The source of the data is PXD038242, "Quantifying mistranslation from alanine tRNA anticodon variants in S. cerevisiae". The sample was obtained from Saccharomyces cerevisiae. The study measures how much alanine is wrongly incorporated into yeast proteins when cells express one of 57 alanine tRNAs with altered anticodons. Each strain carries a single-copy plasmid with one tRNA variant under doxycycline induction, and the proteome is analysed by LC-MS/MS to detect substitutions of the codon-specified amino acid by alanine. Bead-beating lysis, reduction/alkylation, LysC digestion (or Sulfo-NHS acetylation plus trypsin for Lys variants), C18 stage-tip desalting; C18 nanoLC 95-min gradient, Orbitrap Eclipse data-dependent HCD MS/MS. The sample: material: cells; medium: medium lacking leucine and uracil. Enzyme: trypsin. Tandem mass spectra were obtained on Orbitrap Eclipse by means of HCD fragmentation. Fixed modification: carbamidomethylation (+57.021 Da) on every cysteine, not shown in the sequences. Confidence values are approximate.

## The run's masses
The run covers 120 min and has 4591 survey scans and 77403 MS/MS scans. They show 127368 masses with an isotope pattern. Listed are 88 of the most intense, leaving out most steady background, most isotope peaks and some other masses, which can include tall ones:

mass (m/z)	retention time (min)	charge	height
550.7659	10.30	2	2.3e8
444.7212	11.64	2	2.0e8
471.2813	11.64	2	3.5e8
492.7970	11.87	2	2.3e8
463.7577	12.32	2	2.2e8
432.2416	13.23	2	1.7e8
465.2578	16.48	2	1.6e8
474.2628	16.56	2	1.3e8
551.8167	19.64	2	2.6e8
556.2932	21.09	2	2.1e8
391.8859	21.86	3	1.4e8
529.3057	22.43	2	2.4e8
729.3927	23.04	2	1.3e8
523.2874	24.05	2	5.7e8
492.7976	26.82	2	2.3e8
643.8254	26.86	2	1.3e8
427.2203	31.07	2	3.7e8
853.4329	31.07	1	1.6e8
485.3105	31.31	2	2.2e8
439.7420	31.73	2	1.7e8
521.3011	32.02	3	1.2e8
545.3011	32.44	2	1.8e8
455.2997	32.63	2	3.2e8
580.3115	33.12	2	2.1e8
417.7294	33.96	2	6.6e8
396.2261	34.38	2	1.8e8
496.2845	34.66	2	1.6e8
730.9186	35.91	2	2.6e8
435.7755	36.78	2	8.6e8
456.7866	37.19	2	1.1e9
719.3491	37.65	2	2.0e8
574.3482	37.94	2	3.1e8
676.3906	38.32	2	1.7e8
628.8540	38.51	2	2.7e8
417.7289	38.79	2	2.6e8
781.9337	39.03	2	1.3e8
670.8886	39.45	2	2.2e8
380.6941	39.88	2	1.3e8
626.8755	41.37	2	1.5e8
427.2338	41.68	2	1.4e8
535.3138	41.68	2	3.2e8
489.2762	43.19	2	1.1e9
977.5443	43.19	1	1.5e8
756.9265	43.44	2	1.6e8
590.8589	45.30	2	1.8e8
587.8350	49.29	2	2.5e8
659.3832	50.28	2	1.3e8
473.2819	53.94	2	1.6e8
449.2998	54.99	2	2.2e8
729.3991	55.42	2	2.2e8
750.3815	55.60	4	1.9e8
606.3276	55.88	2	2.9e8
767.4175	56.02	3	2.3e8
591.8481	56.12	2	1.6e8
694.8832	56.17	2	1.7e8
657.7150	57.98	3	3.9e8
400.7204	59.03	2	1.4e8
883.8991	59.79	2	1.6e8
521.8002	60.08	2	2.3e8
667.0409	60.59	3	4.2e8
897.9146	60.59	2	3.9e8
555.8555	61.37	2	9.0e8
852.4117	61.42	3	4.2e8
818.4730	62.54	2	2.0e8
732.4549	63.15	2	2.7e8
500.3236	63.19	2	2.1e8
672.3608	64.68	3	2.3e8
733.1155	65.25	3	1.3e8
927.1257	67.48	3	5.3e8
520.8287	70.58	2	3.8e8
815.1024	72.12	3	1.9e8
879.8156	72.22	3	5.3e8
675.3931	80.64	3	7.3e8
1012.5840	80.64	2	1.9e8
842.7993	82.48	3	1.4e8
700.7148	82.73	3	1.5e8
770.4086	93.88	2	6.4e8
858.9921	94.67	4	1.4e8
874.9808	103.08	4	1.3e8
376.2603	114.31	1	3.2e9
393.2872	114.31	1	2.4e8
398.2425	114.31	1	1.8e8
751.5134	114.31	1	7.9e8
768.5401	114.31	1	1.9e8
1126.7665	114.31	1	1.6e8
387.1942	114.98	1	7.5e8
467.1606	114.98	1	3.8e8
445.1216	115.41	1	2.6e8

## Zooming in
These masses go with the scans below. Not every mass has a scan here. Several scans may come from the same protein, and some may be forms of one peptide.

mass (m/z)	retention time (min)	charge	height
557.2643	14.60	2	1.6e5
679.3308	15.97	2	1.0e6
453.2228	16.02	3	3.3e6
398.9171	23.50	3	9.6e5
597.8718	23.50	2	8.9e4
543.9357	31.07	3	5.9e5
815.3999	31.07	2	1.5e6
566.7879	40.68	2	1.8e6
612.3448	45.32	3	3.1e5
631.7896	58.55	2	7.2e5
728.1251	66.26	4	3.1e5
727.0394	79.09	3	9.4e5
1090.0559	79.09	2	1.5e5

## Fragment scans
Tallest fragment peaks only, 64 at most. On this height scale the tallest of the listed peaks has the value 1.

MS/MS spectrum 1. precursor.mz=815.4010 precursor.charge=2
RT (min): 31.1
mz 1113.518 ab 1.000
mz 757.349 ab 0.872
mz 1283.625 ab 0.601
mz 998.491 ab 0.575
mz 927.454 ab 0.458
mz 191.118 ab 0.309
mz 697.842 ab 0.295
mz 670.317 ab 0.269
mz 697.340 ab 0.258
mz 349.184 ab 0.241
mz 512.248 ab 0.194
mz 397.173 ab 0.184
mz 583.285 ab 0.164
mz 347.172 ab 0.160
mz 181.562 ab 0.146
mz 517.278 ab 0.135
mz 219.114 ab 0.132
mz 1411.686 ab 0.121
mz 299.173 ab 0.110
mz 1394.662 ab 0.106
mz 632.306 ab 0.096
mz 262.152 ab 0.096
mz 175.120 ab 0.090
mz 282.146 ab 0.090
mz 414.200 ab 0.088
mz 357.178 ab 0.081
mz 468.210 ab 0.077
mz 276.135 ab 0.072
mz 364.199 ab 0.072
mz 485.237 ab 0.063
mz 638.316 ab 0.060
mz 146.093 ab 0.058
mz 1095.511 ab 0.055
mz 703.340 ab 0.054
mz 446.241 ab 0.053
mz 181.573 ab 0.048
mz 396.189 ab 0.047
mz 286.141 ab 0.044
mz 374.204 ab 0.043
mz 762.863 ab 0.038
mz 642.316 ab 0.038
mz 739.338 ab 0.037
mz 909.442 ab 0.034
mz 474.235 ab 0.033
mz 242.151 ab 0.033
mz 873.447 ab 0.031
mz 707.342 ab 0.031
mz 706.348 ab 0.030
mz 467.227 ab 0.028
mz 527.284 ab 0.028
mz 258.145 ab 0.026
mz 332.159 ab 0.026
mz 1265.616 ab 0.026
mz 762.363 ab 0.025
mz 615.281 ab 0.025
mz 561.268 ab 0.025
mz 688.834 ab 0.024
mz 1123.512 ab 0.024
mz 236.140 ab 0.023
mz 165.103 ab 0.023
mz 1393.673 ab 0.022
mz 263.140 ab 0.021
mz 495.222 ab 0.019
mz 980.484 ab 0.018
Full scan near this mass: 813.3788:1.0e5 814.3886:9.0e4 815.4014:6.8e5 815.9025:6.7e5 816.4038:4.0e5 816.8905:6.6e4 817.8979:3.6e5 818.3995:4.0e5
Candidate: AFQK[Acetyl]DAK[Acetyl]SSAYSSR - 0.99
Annotation: y10 at 1113.518; y7 at 757.349; y11 at 1283.625; y9 at 998.491; y8 at 927.454; a2 at 191.118; y12-H2O²⁺ 13C at 697.842; y6 at 670.317; y12-H2O²⁺ at 697.340; y3 at 349.184; y4 at 512.248; y5 at 583.285; b3 at 347.172; b4 at 517.278; b2 at 219.114; y12 at 1411.686; int(QK[Acetyl]) at 299.173; y12-NH3 at 1394.662; b5 at 632.306; y2 at 262.152; y1 at 175.120; int(QK[Acetyl]D) at 414.200; int(K[Acetyl]DA) at 357.178; int(FQ) at 276.135; int(QK[Acetyl]DA) at 485.237; y10-H2O at 1095.511; b6 at 703.340; int(FQK[Acetyl]) at 446.241; int(K[Acetyl]D) at 286.141; y11²⁺ at 642.316; y7-H2O at 739.338; y8-H2O at 909.442; int(AK[Acetyl]) at 242.151; b7 at 873.447; y12²⁺ at 706.348; int(K[Acetyl]DAK[Acetyl]) at 527.284; int(K[Acetyl]S) at 258.145; y3-NH3 at 332.159; y11-H2O at 1265.616; b5-NH3 at 615.281; int(FQK[Acetyl]D) at 561.268; y12-H2O at 1393.673; y4-NH3 at 495.222; y9-H2O at 980.484

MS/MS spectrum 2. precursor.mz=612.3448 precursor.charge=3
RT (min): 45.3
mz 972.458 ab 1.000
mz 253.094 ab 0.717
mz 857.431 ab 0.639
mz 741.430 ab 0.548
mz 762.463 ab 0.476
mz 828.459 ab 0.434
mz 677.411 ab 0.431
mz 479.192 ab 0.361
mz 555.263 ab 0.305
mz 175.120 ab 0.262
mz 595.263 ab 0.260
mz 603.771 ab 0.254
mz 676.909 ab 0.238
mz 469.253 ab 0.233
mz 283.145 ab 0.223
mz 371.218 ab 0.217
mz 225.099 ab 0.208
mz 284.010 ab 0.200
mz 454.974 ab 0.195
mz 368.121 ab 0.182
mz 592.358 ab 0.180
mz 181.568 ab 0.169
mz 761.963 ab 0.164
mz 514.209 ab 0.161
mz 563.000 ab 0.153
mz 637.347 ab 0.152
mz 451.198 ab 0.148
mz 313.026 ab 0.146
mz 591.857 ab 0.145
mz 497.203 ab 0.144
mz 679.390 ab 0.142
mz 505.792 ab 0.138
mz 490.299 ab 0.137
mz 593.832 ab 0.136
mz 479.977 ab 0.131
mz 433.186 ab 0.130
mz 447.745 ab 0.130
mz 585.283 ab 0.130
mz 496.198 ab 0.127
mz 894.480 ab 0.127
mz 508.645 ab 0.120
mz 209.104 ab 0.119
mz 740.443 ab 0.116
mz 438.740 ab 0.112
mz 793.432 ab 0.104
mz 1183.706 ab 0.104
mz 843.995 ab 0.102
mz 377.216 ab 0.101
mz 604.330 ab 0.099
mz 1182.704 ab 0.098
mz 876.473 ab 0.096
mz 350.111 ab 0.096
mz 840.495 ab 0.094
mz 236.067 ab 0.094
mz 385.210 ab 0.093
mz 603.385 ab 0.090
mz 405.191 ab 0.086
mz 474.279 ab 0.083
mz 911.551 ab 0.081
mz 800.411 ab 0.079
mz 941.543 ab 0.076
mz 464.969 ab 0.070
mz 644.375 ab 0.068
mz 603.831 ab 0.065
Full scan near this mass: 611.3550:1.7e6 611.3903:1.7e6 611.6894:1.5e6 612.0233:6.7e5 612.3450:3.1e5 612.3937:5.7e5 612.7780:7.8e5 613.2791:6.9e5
Candidate: RPSQPLNTLSPK[Acetyl]LEGR - 0.99
Annotation: y6 at 741.430; y7 at 828.459; y1 at 175.120; b4 at 469.253; y6²⁺ at 371.218; b6 at 679.390; b8²⁺ at 447.745; b8 at 894.480; b8-H2O²⁺ at 438.740; b7 at 793.432; b8-H2O at 876.473; y8 at 941.543; y5 at 644.375
Looks chimeric with: DHDGYYWIR/2 at m/z 612.78, with b2 at 253.094; b3 at 368.121; y4 at 637.347; y5 at 800.411; y6 at 857.431; y7 at 972.458

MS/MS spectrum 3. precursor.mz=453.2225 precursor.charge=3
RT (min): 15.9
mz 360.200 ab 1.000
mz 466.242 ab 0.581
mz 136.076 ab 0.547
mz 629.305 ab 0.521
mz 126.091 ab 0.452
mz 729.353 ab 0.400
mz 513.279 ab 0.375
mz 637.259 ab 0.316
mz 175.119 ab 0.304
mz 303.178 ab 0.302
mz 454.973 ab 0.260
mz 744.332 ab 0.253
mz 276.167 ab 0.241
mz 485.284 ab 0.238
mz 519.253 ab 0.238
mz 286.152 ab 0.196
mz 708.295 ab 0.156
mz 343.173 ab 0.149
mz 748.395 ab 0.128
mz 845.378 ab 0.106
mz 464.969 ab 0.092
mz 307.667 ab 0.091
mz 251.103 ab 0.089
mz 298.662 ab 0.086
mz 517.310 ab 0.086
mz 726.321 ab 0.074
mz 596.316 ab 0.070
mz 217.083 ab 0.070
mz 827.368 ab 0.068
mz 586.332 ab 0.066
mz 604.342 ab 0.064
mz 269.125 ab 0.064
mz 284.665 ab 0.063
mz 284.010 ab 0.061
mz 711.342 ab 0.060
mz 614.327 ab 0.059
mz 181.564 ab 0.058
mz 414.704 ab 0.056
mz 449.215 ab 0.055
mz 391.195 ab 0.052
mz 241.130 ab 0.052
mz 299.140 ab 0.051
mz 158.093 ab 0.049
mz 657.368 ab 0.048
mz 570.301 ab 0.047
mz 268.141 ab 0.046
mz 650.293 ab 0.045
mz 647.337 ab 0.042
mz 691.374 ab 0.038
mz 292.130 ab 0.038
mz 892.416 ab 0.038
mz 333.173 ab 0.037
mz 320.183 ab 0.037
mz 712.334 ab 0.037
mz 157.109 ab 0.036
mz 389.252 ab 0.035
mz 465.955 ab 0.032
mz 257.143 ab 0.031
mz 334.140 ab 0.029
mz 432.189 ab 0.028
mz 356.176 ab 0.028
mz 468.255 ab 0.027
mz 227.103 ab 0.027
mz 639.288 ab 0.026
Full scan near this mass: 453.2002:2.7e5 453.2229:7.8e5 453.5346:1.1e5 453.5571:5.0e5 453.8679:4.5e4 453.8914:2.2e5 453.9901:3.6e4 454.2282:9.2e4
Candidate: REGK[Acetyl]TDYYQR - 0.99
Annotation: y3 at 466.242; imm(Y) at 136.076; y4 at 629.305; imm(K(ac)-NH3) at 126.091; b6 at 729.353; b4 at 513.279; y1 at 175.119; y2 at 303.178; y5 at 744.332; a4 at 485.284; b2 at 286.152; b3 at 343.173; y6 at 845.378; b5²⁺ at 307.667; b5-H2O²⁺ at 298.662; y5-H2O at 726.321; b5-H2O at 596.316; int(TD) at 217.083; y6-H2O at 827.368; a5 at 586.332; b2-NH3 at 269.125; b6-H2O at 711.342; b5 at 614.327; y3-NH3 at 449.215; y1-NH3 at 158.093; b2-H2O at 268.141; int(YQ) at 292.130; b7 at 892.416; b6-NH3 at 712.334; y1-H2O at 157.109; b4²⁺ at 257.143; b6-H2O²⁺ at 356.176
Looks chimeric with: SRDYDAMGADTR/3 at m/z 453.20, with y2 at 276.167; y3 at 391.195; y5 at 519.253; b5 at 637.259; y6 at 650.293; b6 at 708.295

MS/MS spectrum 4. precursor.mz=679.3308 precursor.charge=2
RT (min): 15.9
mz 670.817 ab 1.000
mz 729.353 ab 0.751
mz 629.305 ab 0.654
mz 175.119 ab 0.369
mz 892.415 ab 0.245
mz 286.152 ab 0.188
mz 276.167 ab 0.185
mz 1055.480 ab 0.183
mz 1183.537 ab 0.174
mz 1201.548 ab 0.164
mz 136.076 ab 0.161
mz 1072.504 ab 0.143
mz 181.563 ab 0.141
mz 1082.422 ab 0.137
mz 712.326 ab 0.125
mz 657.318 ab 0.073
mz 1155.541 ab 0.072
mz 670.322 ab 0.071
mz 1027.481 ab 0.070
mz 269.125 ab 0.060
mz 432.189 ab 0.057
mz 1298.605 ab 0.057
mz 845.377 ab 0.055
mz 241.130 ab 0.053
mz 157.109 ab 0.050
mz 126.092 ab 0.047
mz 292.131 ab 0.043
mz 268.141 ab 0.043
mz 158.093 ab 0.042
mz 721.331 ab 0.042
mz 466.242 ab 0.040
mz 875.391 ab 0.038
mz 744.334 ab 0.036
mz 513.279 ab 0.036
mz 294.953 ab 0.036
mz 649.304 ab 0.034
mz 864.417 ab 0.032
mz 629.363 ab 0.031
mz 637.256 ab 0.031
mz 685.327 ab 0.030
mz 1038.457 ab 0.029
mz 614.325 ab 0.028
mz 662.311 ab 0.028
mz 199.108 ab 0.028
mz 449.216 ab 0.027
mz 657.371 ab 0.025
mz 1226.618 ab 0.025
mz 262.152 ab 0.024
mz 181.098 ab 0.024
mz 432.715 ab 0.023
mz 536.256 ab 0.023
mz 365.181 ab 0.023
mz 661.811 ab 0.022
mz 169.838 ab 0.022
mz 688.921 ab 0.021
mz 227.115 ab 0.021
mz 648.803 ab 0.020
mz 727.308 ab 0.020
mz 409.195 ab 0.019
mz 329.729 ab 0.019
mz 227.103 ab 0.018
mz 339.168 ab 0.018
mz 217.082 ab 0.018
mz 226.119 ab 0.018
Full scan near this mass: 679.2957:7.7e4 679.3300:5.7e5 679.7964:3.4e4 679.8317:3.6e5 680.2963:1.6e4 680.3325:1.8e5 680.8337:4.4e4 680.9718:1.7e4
Same neutral mass as scan 3, in a different charge state and at about the same time. Recurring here: scan 3's b5, b6, b7, y1, y3, y4, y5 and y6.
Candidate: REGK[Acetyl]TDYYQR - 0.99
Annotation: parent-NH3²⁺ at 670.817; b6 at 729.353; y4 at 629.305; y1 at 175.119; b7 at 892.415; b2 at 286.152; b8 at 1055.480; b9 at 1183.537; y9 at 1201.548; imm(Y) at 136.076; y8 at 1072.504; b6-NH3 at 712.326; a9 at 1155.541; parent-H2O²⁺ at 670.322; a8 at 1027.481; b2-NH3 at 269.125; y6 at 845.377; y1-H2O at 157.109; imm(K(ac)-NH3) at 126.092; int(YQ) at 292.131; b2-H2O at 268.141; y1-NH3 at 158.093; y3 at 466.242; b7-NH3 at 875.391; y5 at 744.334; b4 at 513.279; a7 at 864.417; b8-NH3 at 1038.457; b5 at 614.325; y3-NH3 at 449.216; b6²⁺ at 365.181; y5-NH3 at 727.308; int(TD) at 217.082

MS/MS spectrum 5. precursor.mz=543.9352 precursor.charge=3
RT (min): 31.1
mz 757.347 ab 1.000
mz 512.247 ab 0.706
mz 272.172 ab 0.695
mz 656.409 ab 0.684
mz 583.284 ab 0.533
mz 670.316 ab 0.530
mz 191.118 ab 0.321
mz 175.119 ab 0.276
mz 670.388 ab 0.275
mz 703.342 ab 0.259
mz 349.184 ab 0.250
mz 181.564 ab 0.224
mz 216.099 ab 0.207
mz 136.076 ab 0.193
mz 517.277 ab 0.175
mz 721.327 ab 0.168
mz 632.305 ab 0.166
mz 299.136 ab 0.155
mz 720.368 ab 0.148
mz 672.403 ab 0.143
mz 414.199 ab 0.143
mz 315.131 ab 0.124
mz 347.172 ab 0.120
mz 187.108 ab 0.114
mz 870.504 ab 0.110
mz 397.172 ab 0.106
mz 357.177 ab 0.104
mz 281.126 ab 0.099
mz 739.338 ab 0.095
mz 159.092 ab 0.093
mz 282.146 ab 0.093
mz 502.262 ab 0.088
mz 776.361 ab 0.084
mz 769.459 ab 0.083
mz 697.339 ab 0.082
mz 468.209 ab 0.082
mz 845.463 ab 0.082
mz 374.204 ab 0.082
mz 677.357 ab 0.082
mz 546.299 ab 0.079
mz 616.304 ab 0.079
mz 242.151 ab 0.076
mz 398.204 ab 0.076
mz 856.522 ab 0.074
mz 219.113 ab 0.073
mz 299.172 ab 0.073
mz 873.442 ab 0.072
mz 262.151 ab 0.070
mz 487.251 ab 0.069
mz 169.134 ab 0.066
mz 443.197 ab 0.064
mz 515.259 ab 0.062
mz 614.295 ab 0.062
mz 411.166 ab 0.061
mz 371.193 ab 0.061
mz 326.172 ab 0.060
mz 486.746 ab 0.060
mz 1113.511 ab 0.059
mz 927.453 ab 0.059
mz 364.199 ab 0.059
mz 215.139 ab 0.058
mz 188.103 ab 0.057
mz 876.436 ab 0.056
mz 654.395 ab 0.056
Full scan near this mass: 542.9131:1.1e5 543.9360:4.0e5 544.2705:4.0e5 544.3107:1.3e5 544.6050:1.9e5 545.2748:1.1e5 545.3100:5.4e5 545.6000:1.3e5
The same neutral mass as scan 1, at another charge and at about the same time. The peaks in common include scan 1's y2, y3, y4, y5, y6, y7, y8 and y10.
Candidate: AFQK[Acetyl]DAK[Acetyl]SSAYSSR - 0.99
Annotation: y7 at 757.347; y4 at 512.247; y5 at 583.284; y6 at 670.316; a2 at 191.118; y1 at 175.119; b6 at 703.342; y3 at 349.184; imm(Y) at 136.076; b4 at 517.277; b5 at 632.305; int(QK[Acetyl]D) at 414.199; b3 at 347.172; int(K[Acetyl]DA) at 357.177; y7-H2O at 739.338; y12-H2O²⁺ at 697.339; int(AK[Acetyl]) at 242.151; b2 at 219.113; int(QK[Acetyl]) at 299.172; b7 at 873.442; y2 at 262.151; b9-H2O²⁺ at 515.259; b5-H2O at 614.295; y10 at 1113.511; y8 at 927.453

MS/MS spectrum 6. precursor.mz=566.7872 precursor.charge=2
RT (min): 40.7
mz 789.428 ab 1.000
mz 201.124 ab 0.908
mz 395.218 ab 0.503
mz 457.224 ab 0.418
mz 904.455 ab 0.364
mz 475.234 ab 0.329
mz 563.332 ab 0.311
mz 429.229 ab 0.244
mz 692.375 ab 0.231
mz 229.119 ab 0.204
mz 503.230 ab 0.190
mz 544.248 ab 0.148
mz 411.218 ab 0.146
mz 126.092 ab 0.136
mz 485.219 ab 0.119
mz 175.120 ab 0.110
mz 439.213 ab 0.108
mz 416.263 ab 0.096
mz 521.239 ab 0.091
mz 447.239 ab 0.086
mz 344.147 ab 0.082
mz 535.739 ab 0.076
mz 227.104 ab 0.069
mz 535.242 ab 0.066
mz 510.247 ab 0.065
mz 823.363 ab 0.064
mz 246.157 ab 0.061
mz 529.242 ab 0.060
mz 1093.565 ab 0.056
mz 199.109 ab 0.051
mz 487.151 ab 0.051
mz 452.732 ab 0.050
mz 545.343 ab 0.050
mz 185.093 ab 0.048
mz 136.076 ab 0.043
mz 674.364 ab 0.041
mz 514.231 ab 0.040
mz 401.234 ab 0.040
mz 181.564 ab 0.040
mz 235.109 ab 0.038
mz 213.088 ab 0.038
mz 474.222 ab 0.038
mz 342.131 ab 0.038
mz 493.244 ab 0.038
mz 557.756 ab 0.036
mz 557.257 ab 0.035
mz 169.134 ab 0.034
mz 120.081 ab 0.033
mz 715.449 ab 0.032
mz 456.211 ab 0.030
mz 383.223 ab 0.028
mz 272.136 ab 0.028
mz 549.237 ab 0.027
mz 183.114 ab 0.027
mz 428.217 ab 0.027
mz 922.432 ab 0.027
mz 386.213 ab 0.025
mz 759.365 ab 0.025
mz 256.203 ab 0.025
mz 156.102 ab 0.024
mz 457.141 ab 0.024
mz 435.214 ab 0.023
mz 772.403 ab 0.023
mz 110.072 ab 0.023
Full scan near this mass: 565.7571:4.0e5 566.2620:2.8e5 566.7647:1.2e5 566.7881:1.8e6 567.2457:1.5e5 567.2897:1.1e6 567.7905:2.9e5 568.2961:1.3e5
Candidate: DIDPEFK[Acetyl]AR - 0.99
Annotation: y6 at 789.428; a2 at 201.124; y6²⁺ at 395.218; y7 at 904.455; y4 at 563.332; y5 at 692.375; b2 at 229.119; imm(K(ac)-NH3) at 126.092; y1 at 175.120; y3 at 416.263; b3 at 344.147; int(PE) at 227.104; y2 at 246.157; int(PE-CO) at 199.109; y7²⁺ at 452.732; int(DP-CO) at 185.093; y5-H2O at 674.364; int(DP) at 213.088; int(DPE) at 342.131; imm(F) at 120.081; y6-H2O²⁺ at 386.213; y6-NH3 at 772.403

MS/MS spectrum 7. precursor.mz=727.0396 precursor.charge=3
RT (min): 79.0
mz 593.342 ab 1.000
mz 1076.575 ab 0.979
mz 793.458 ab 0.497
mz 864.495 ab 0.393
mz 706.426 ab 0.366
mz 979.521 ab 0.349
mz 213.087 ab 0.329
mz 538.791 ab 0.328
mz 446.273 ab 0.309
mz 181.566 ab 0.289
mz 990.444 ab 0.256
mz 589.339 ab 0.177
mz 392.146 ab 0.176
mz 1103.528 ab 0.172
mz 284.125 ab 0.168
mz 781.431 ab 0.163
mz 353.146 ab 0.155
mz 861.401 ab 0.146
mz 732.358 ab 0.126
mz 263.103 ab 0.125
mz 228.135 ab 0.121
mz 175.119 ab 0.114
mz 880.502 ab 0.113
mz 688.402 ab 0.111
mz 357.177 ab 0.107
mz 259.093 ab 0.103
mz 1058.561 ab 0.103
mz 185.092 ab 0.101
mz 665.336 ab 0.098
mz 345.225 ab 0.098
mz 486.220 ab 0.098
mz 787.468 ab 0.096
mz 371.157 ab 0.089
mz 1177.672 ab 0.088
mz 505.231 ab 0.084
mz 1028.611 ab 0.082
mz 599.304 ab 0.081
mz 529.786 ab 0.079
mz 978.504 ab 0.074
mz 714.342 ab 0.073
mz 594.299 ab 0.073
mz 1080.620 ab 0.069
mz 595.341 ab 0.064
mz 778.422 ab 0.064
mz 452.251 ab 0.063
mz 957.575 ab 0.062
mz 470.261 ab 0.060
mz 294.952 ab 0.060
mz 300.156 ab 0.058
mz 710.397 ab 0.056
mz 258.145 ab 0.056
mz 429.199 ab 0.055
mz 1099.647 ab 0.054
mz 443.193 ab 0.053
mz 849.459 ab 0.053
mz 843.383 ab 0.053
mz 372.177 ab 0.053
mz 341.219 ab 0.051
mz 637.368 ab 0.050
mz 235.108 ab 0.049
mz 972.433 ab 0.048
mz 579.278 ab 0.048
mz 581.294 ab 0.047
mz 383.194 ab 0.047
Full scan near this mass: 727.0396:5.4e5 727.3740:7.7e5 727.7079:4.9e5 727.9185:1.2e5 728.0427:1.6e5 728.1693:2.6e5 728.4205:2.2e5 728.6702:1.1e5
Candidate: FDELGK[Acetyl]EELPDASLFTK[Acetyl]R - 0.90
Annotation: y4 at 593.342; y9 at 1076.575; y6 at 793.458; y7 at 864.495; y5 at 706.426; y8 at 979.521; int(PD) at 213.087; y9²⁺ at 538.791; y3 at 446.273; b8 at 990.444; b3 at 392.146; b9 at 1103.528; int(PDA) at 284.125; b7 at 861.401; b6 at 732.358; b2 at 263.103; int(GK[Acetyl]) at 228.135; y1 at 175.119; int(GK[Acetyl]E) at 357.177; int(EE) at 259.093; y9-H2O at 1058.561; int(PD-CO) at 185.092; y2 at 345.225; int(GK[Acetyl]EE) at 486.220; int(PDAS) at 371.157; b4 at 505.231; y9-H2O²⁺ at 529.786; b6-H2O at 714.342; int(ELGK[Acetyl]) at 470.261; int(K[Acetyl]E) at 300.156; int(K[Acetyl]EE) at 429.199; b7-H2O at 843.383; int(EEL) at 372.177; int(LGK[Acetyl]) at 341.219; a2 at 235.108; b8-H2O at 972.433

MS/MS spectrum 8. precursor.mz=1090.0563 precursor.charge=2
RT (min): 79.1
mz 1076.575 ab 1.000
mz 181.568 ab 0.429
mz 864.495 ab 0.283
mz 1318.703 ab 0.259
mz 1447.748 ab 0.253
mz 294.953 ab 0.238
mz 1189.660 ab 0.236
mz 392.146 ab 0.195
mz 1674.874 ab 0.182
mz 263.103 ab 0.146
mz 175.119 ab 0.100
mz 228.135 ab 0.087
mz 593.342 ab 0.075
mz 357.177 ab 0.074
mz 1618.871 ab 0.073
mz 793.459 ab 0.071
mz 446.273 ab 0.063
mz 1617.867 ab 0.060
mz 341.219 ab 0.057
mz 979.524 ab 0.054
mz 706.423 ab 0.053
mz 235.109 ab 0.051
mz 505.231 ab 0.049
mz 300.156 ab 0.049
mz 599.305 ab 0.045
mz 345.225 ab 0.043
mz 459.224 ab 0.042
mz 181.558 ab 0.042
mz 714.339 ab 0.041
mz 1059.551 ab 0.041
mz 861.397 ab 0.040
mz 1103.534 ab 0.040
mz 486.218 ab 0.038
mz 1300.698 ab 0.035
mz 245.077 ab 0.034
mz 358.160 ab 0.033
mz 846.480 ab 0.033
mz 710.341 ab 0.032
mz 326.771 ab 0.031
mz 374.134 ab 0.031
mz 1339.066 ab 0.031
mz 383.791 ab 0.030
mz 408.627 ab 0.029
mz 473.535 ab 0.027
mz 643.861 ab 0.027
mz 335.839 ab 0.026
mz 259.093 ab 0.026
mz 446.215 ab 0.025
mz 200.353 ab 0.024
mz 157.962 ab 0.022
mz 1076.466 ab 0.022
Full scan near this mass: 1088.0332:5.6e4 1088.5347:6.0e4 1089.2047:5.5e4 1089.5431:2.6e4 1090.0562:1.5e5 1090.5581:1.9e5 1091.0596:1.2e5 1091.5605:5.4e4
Same neutral mass as scan 7, in a different charge state and at about the same time. Shared peaks include that scan's y2, y3, y4, y5, y6, y7, y8 and y9.
Candidate: FDELGK[Acetyl]EELPDASLFTK[Acetyl]R - 0.90
Annotation: y9 at 1076.575; y7 at 864.495; y11 at 1318.703; y12 at 1447.748; y10 at 1189.660; b3 at 392.146; y14 at 1674.874; b2 at 263.103; y1 at 175.119; int(GK[Acetyl]) at 228.135; y4 at 593.342; int(GK[Acetyl]E) at 357.177; y13 13C at 1618.871; y6 at 793.459; y3 at 446.273; y13 at 1617.867; int(LGK[Acetyl]) at 341.219; y8 at 979.524; y5 at 706.423; a2 at 235.109; b4 at 505.231; int(K[Acetyl]E) at 300.156; y2 at 345.225; y9-NH3 at 1059.551; b7 at 861.397; b9 at 1103.534; int(GK[Acetyl]EE) at 486.218; y11-H2O at 1300.698; int(DE) at 245.077; int(DEL) at 358.160; y7-H2O at 846.480; b3-H2O at 374.134; int(EE) at 259.093

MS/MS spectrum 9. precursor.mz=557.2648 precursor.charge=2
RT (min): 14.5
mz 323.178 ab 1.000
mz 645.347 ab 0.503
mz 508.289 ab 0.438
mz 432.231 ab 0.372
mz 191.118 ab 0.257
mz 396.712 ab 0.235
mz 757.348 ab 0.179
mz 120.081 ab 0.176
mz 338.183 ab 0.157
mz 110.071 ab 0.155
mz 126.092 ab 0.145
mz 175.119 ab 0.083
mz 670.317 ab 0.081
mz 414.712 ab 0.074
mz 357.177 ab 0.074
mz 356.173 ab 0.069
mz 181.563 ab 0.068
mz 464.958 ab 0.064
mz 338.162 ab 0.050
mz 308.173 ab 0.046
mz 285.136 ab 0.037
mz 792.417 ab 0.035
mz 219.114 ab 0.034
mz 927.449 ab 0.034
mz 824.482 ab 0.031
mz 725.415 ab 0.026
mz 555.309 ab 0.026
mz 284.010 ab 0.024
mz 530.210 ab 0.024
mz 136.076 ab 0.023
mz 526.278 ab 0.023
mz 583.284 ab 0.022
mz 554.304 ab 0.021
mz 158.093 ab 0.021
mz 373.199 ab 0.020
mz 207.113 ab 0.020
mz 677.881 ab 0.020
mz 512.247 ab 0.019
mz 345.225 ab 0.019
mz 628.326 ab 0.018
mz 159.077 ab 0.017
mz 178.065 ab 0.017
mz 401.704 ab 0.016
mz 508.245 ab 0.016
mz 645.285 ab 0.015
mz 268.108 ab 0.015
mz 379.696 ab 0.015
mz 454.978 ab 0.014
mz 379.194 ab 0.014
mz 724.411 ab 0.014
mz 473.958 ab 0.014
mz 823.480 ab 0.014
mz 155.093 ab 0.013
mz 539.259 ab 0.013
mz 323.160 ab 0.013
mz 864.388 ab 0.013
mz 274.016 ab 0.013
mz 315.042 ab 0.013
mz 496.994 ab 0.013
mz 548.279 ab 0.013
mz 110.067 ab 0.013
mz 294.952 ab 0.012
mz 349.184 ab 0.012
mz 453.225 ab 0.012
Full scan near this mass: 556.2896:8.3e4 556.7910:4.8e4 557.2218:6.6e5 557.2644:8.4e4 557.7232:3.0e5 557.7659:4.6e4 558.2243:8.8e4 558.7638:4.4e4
Against scan 5, this peptide measures about 516.27 Da lighter. The peaks in common include that scan's y1, y3, y4, y5, y6, y7 and y8. Moved by the same mass: that scan's b7 to 357.177 (b3 here).
Candidate: DAK[Acetyl]SSAYSSR - 0.90
Annotation: y7 at 757.348; imm(K(ac)-NH3) at 126.092; y1 at 175.119; y6 at 670.317; b3 at 357.177; y8 at 927.449; imm(Y) at 136.076; y5 at 583.284; y1-NH3 at 158.093; y4 at 512.247; a2 at 159.077; y3 at 349.184

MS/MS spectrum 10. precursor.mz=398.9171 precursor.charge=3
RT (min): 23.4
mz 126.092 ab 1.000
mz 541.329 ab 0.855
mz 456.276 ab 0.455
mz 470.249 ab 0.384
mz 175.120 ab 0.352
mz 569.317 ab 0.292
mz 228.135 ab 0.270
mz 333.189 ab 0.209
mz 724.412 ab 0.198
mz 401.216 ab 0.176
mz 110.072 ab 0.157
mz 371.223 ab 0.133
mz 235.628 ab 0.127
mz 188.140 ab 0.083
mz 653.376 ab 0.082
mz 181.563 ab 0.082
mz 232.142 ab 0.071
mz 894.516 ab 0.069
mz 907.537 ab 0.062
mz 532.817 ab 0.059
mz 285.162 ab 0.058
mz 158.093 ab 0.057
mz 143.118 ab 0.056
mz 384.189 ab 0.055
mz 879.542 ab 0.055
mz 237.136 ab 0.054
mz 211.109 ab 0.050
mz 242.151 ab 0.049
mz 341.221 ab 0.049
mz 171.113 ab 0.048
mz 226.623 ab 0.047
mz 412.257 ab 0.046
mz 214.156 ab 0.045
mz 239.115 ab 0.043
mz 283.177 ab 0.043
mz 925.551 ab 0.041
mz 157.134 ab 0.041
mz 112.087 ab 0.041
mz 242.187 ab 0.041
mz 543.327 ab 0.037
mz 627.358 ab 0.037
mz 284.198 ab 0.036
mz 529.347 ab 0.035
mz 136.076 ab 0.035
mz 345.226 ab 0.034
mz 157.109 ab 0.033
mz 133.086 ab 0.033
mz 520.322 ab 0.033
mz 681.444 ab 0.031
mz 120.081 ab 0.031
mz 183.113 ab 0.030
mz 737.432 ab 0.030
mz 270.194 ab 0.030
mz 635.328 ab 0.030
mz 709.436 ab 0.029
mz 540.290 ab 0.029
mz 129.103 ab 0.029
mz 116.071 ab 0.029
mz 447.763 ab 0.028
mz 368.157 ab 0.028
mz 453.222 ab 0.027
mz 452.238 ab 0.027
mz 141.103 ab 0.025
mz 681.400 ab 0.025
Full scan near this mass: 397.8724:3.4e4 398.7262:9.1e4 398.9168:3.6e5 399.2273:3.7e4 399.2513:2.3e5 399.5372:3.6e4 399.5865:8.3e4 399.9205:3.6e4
Candidate: IK[Acetyl]K[Acetyl]ALRPER - 0.90
Annotation: imm(K(ac)-NH3) at 126.092; y8²⁺ at 541.329; y7²⁺ at 456.276; y1 at 175.120; y6-NH3 at 724.412; y3 at 401.216; y6²⁺ at 371.223; y5-NH3 at 653.376; y7-NH3 at 894.516; y8-NH3²⁺ at 532.817; y1-NH3 at 158.093; imm(K(ac)) at 143.118; y3-NH3 at 384.189; int(K[Acetyl]K[Acetyl]A) at 412.257; imm(R-NH3) at 112.087; b2 at 284.198; y1-H2O at 157.109; y4-NH3 at 540.290; y7-NH3²⁺ at 447.763

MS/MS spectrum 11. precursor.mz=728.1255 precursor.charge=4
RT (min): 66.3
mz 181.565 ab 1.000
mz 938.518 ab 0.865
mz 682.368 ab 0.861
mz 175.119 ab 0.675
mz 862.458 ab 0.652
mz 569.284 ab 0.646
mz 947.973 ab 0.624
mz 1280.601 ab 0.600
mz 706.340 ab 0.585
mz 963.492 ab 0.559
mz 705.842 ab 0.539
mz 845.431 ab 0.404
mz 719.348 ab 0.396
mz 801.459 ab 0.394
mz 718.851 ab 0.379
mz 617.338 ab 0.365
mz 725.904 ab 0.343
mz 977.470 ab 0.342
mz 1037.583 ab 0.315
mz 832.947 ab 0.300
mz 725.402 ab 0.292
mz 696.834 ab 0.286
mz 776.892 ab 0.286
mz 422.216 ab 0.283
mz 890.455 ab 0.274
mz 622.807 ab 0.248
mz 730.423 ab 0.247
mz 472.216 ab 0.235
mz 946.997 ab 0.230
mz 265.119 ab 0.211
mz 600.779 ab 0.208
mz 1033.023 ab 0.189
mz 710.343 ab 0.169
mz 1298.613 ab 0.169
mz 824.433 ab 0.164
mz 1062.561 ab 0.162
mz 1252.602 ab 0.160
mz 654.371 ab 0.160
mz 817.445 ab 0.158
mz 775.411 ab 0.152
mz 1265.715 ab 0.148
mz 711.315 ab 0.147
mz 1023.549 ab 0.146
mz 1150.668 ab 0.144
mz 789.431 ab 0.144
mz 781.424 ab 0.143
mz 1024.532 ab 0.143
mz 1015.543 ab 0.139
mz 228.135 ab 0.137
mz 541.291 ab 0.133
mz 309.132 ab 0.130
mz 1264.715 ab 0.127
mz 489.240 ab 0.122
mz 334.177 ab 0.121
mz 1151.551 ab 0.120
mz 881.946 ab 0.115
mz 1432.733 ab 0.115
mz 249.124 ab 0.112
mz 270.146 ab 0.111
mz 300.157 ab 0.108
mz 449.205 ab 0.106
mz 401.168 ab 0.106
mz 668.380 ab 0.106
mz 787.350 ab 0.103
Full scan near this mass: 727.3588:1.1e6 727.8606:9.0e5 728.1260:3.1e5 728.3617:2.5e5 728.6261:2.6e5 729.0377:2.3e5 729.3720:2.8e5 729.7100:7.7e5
Candidate: HGNLFLYK[Acetyl]DDSQNANLVHAISLQNR - 0.99
Annotation: y8 at 938.518; b6 at 682.368; y1 at 175.119; b5 at 569.284; y17²⁺ at 947.973; b7 at 845.431; y7 at 801.459; y5 at 617.338; y13²⁺ 13C at 725.904; b17-H2O²⁺ at 977.470; y9 at 1037.583; y15²⁺ at 832.947; y13²⁺ at 725.402; b4 at 422.216; y16²⁺ at 890.455; y6 at 730.423; y18²⁺ at 1033.023; y15-NH3²⁺ at 824.433; a6 at 654.371; y11 13C at 1265.715; y10 at 1150.668; y14²⁺ at 789.431; b8 at 1015.543; int(NL) at 228.135; a5 at 541.291; b3 at 309.132; y11 at 1264.715; int(YK[Acetyl]) at 334.177; y16-NH3²⁺ at 881.946; int(YK[Acetyl]D) at 449.205; int(K[Acetyl]DD) at 401.168; y12²⁺ at 668.380

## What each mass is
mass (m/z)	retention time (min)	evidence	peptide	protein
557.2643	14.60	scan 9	DAK[Acetyl]SSAYSSR	RPL5
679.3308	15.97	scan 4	REGK[Acetyl]TDYYQR	RPL5
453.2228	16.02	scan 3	REGK[Acetyl]TDYYQR	RPL5
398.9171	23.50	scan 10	IK[Acetyl]K[Acetyl]ALRPER	NVJ2
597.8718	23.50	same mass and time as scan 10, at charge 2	IK[Acetyl]K[Acetyl]ALRPER	NVJ2
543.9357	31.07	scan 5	AFQK[Acetyl]DAK[Acetyl]SSAYSSR	RPL5
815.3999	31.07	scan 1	AFQK[Acetyl]DAK[Acetyl]SSAYSSR	RPL5
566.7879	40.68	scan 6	DIDPEFK[Acetyl]AR	NVJ2
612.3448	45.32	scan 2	RPSQPLNTLSPK[Acetyl]LEGR	NVJ2
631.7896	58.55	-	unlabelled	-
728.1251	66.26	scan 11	HGNLFLYK[Acetyl]DDSQNANLVHAISLQNR	NVJ2
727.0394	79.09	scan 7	FDELGK[Acetyl]EELPDASLFTK[Acetyl]R	NVJ2
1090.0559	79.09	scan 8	FDELGK[Acetyl]EELPDASLFTK[Acetyl]R	NVJ2

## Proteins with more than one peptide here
- Scans 1, 3, 4, 5 and 9: 3 peptides of Large ribosomal subunit protein uL18 (RPL5, P26321). These scans cover residues 2-15 and 24-33 of its 297 residues.
- Scans 2, 6, 7, 8, 10 and 11: 5 peptides of Nucleus-vacuole junction protein 2 (NVJ2, Q06833). These scans cover residues 62-70, 138-162, 170-187, 550-558 and 667-682 of its 770 residues.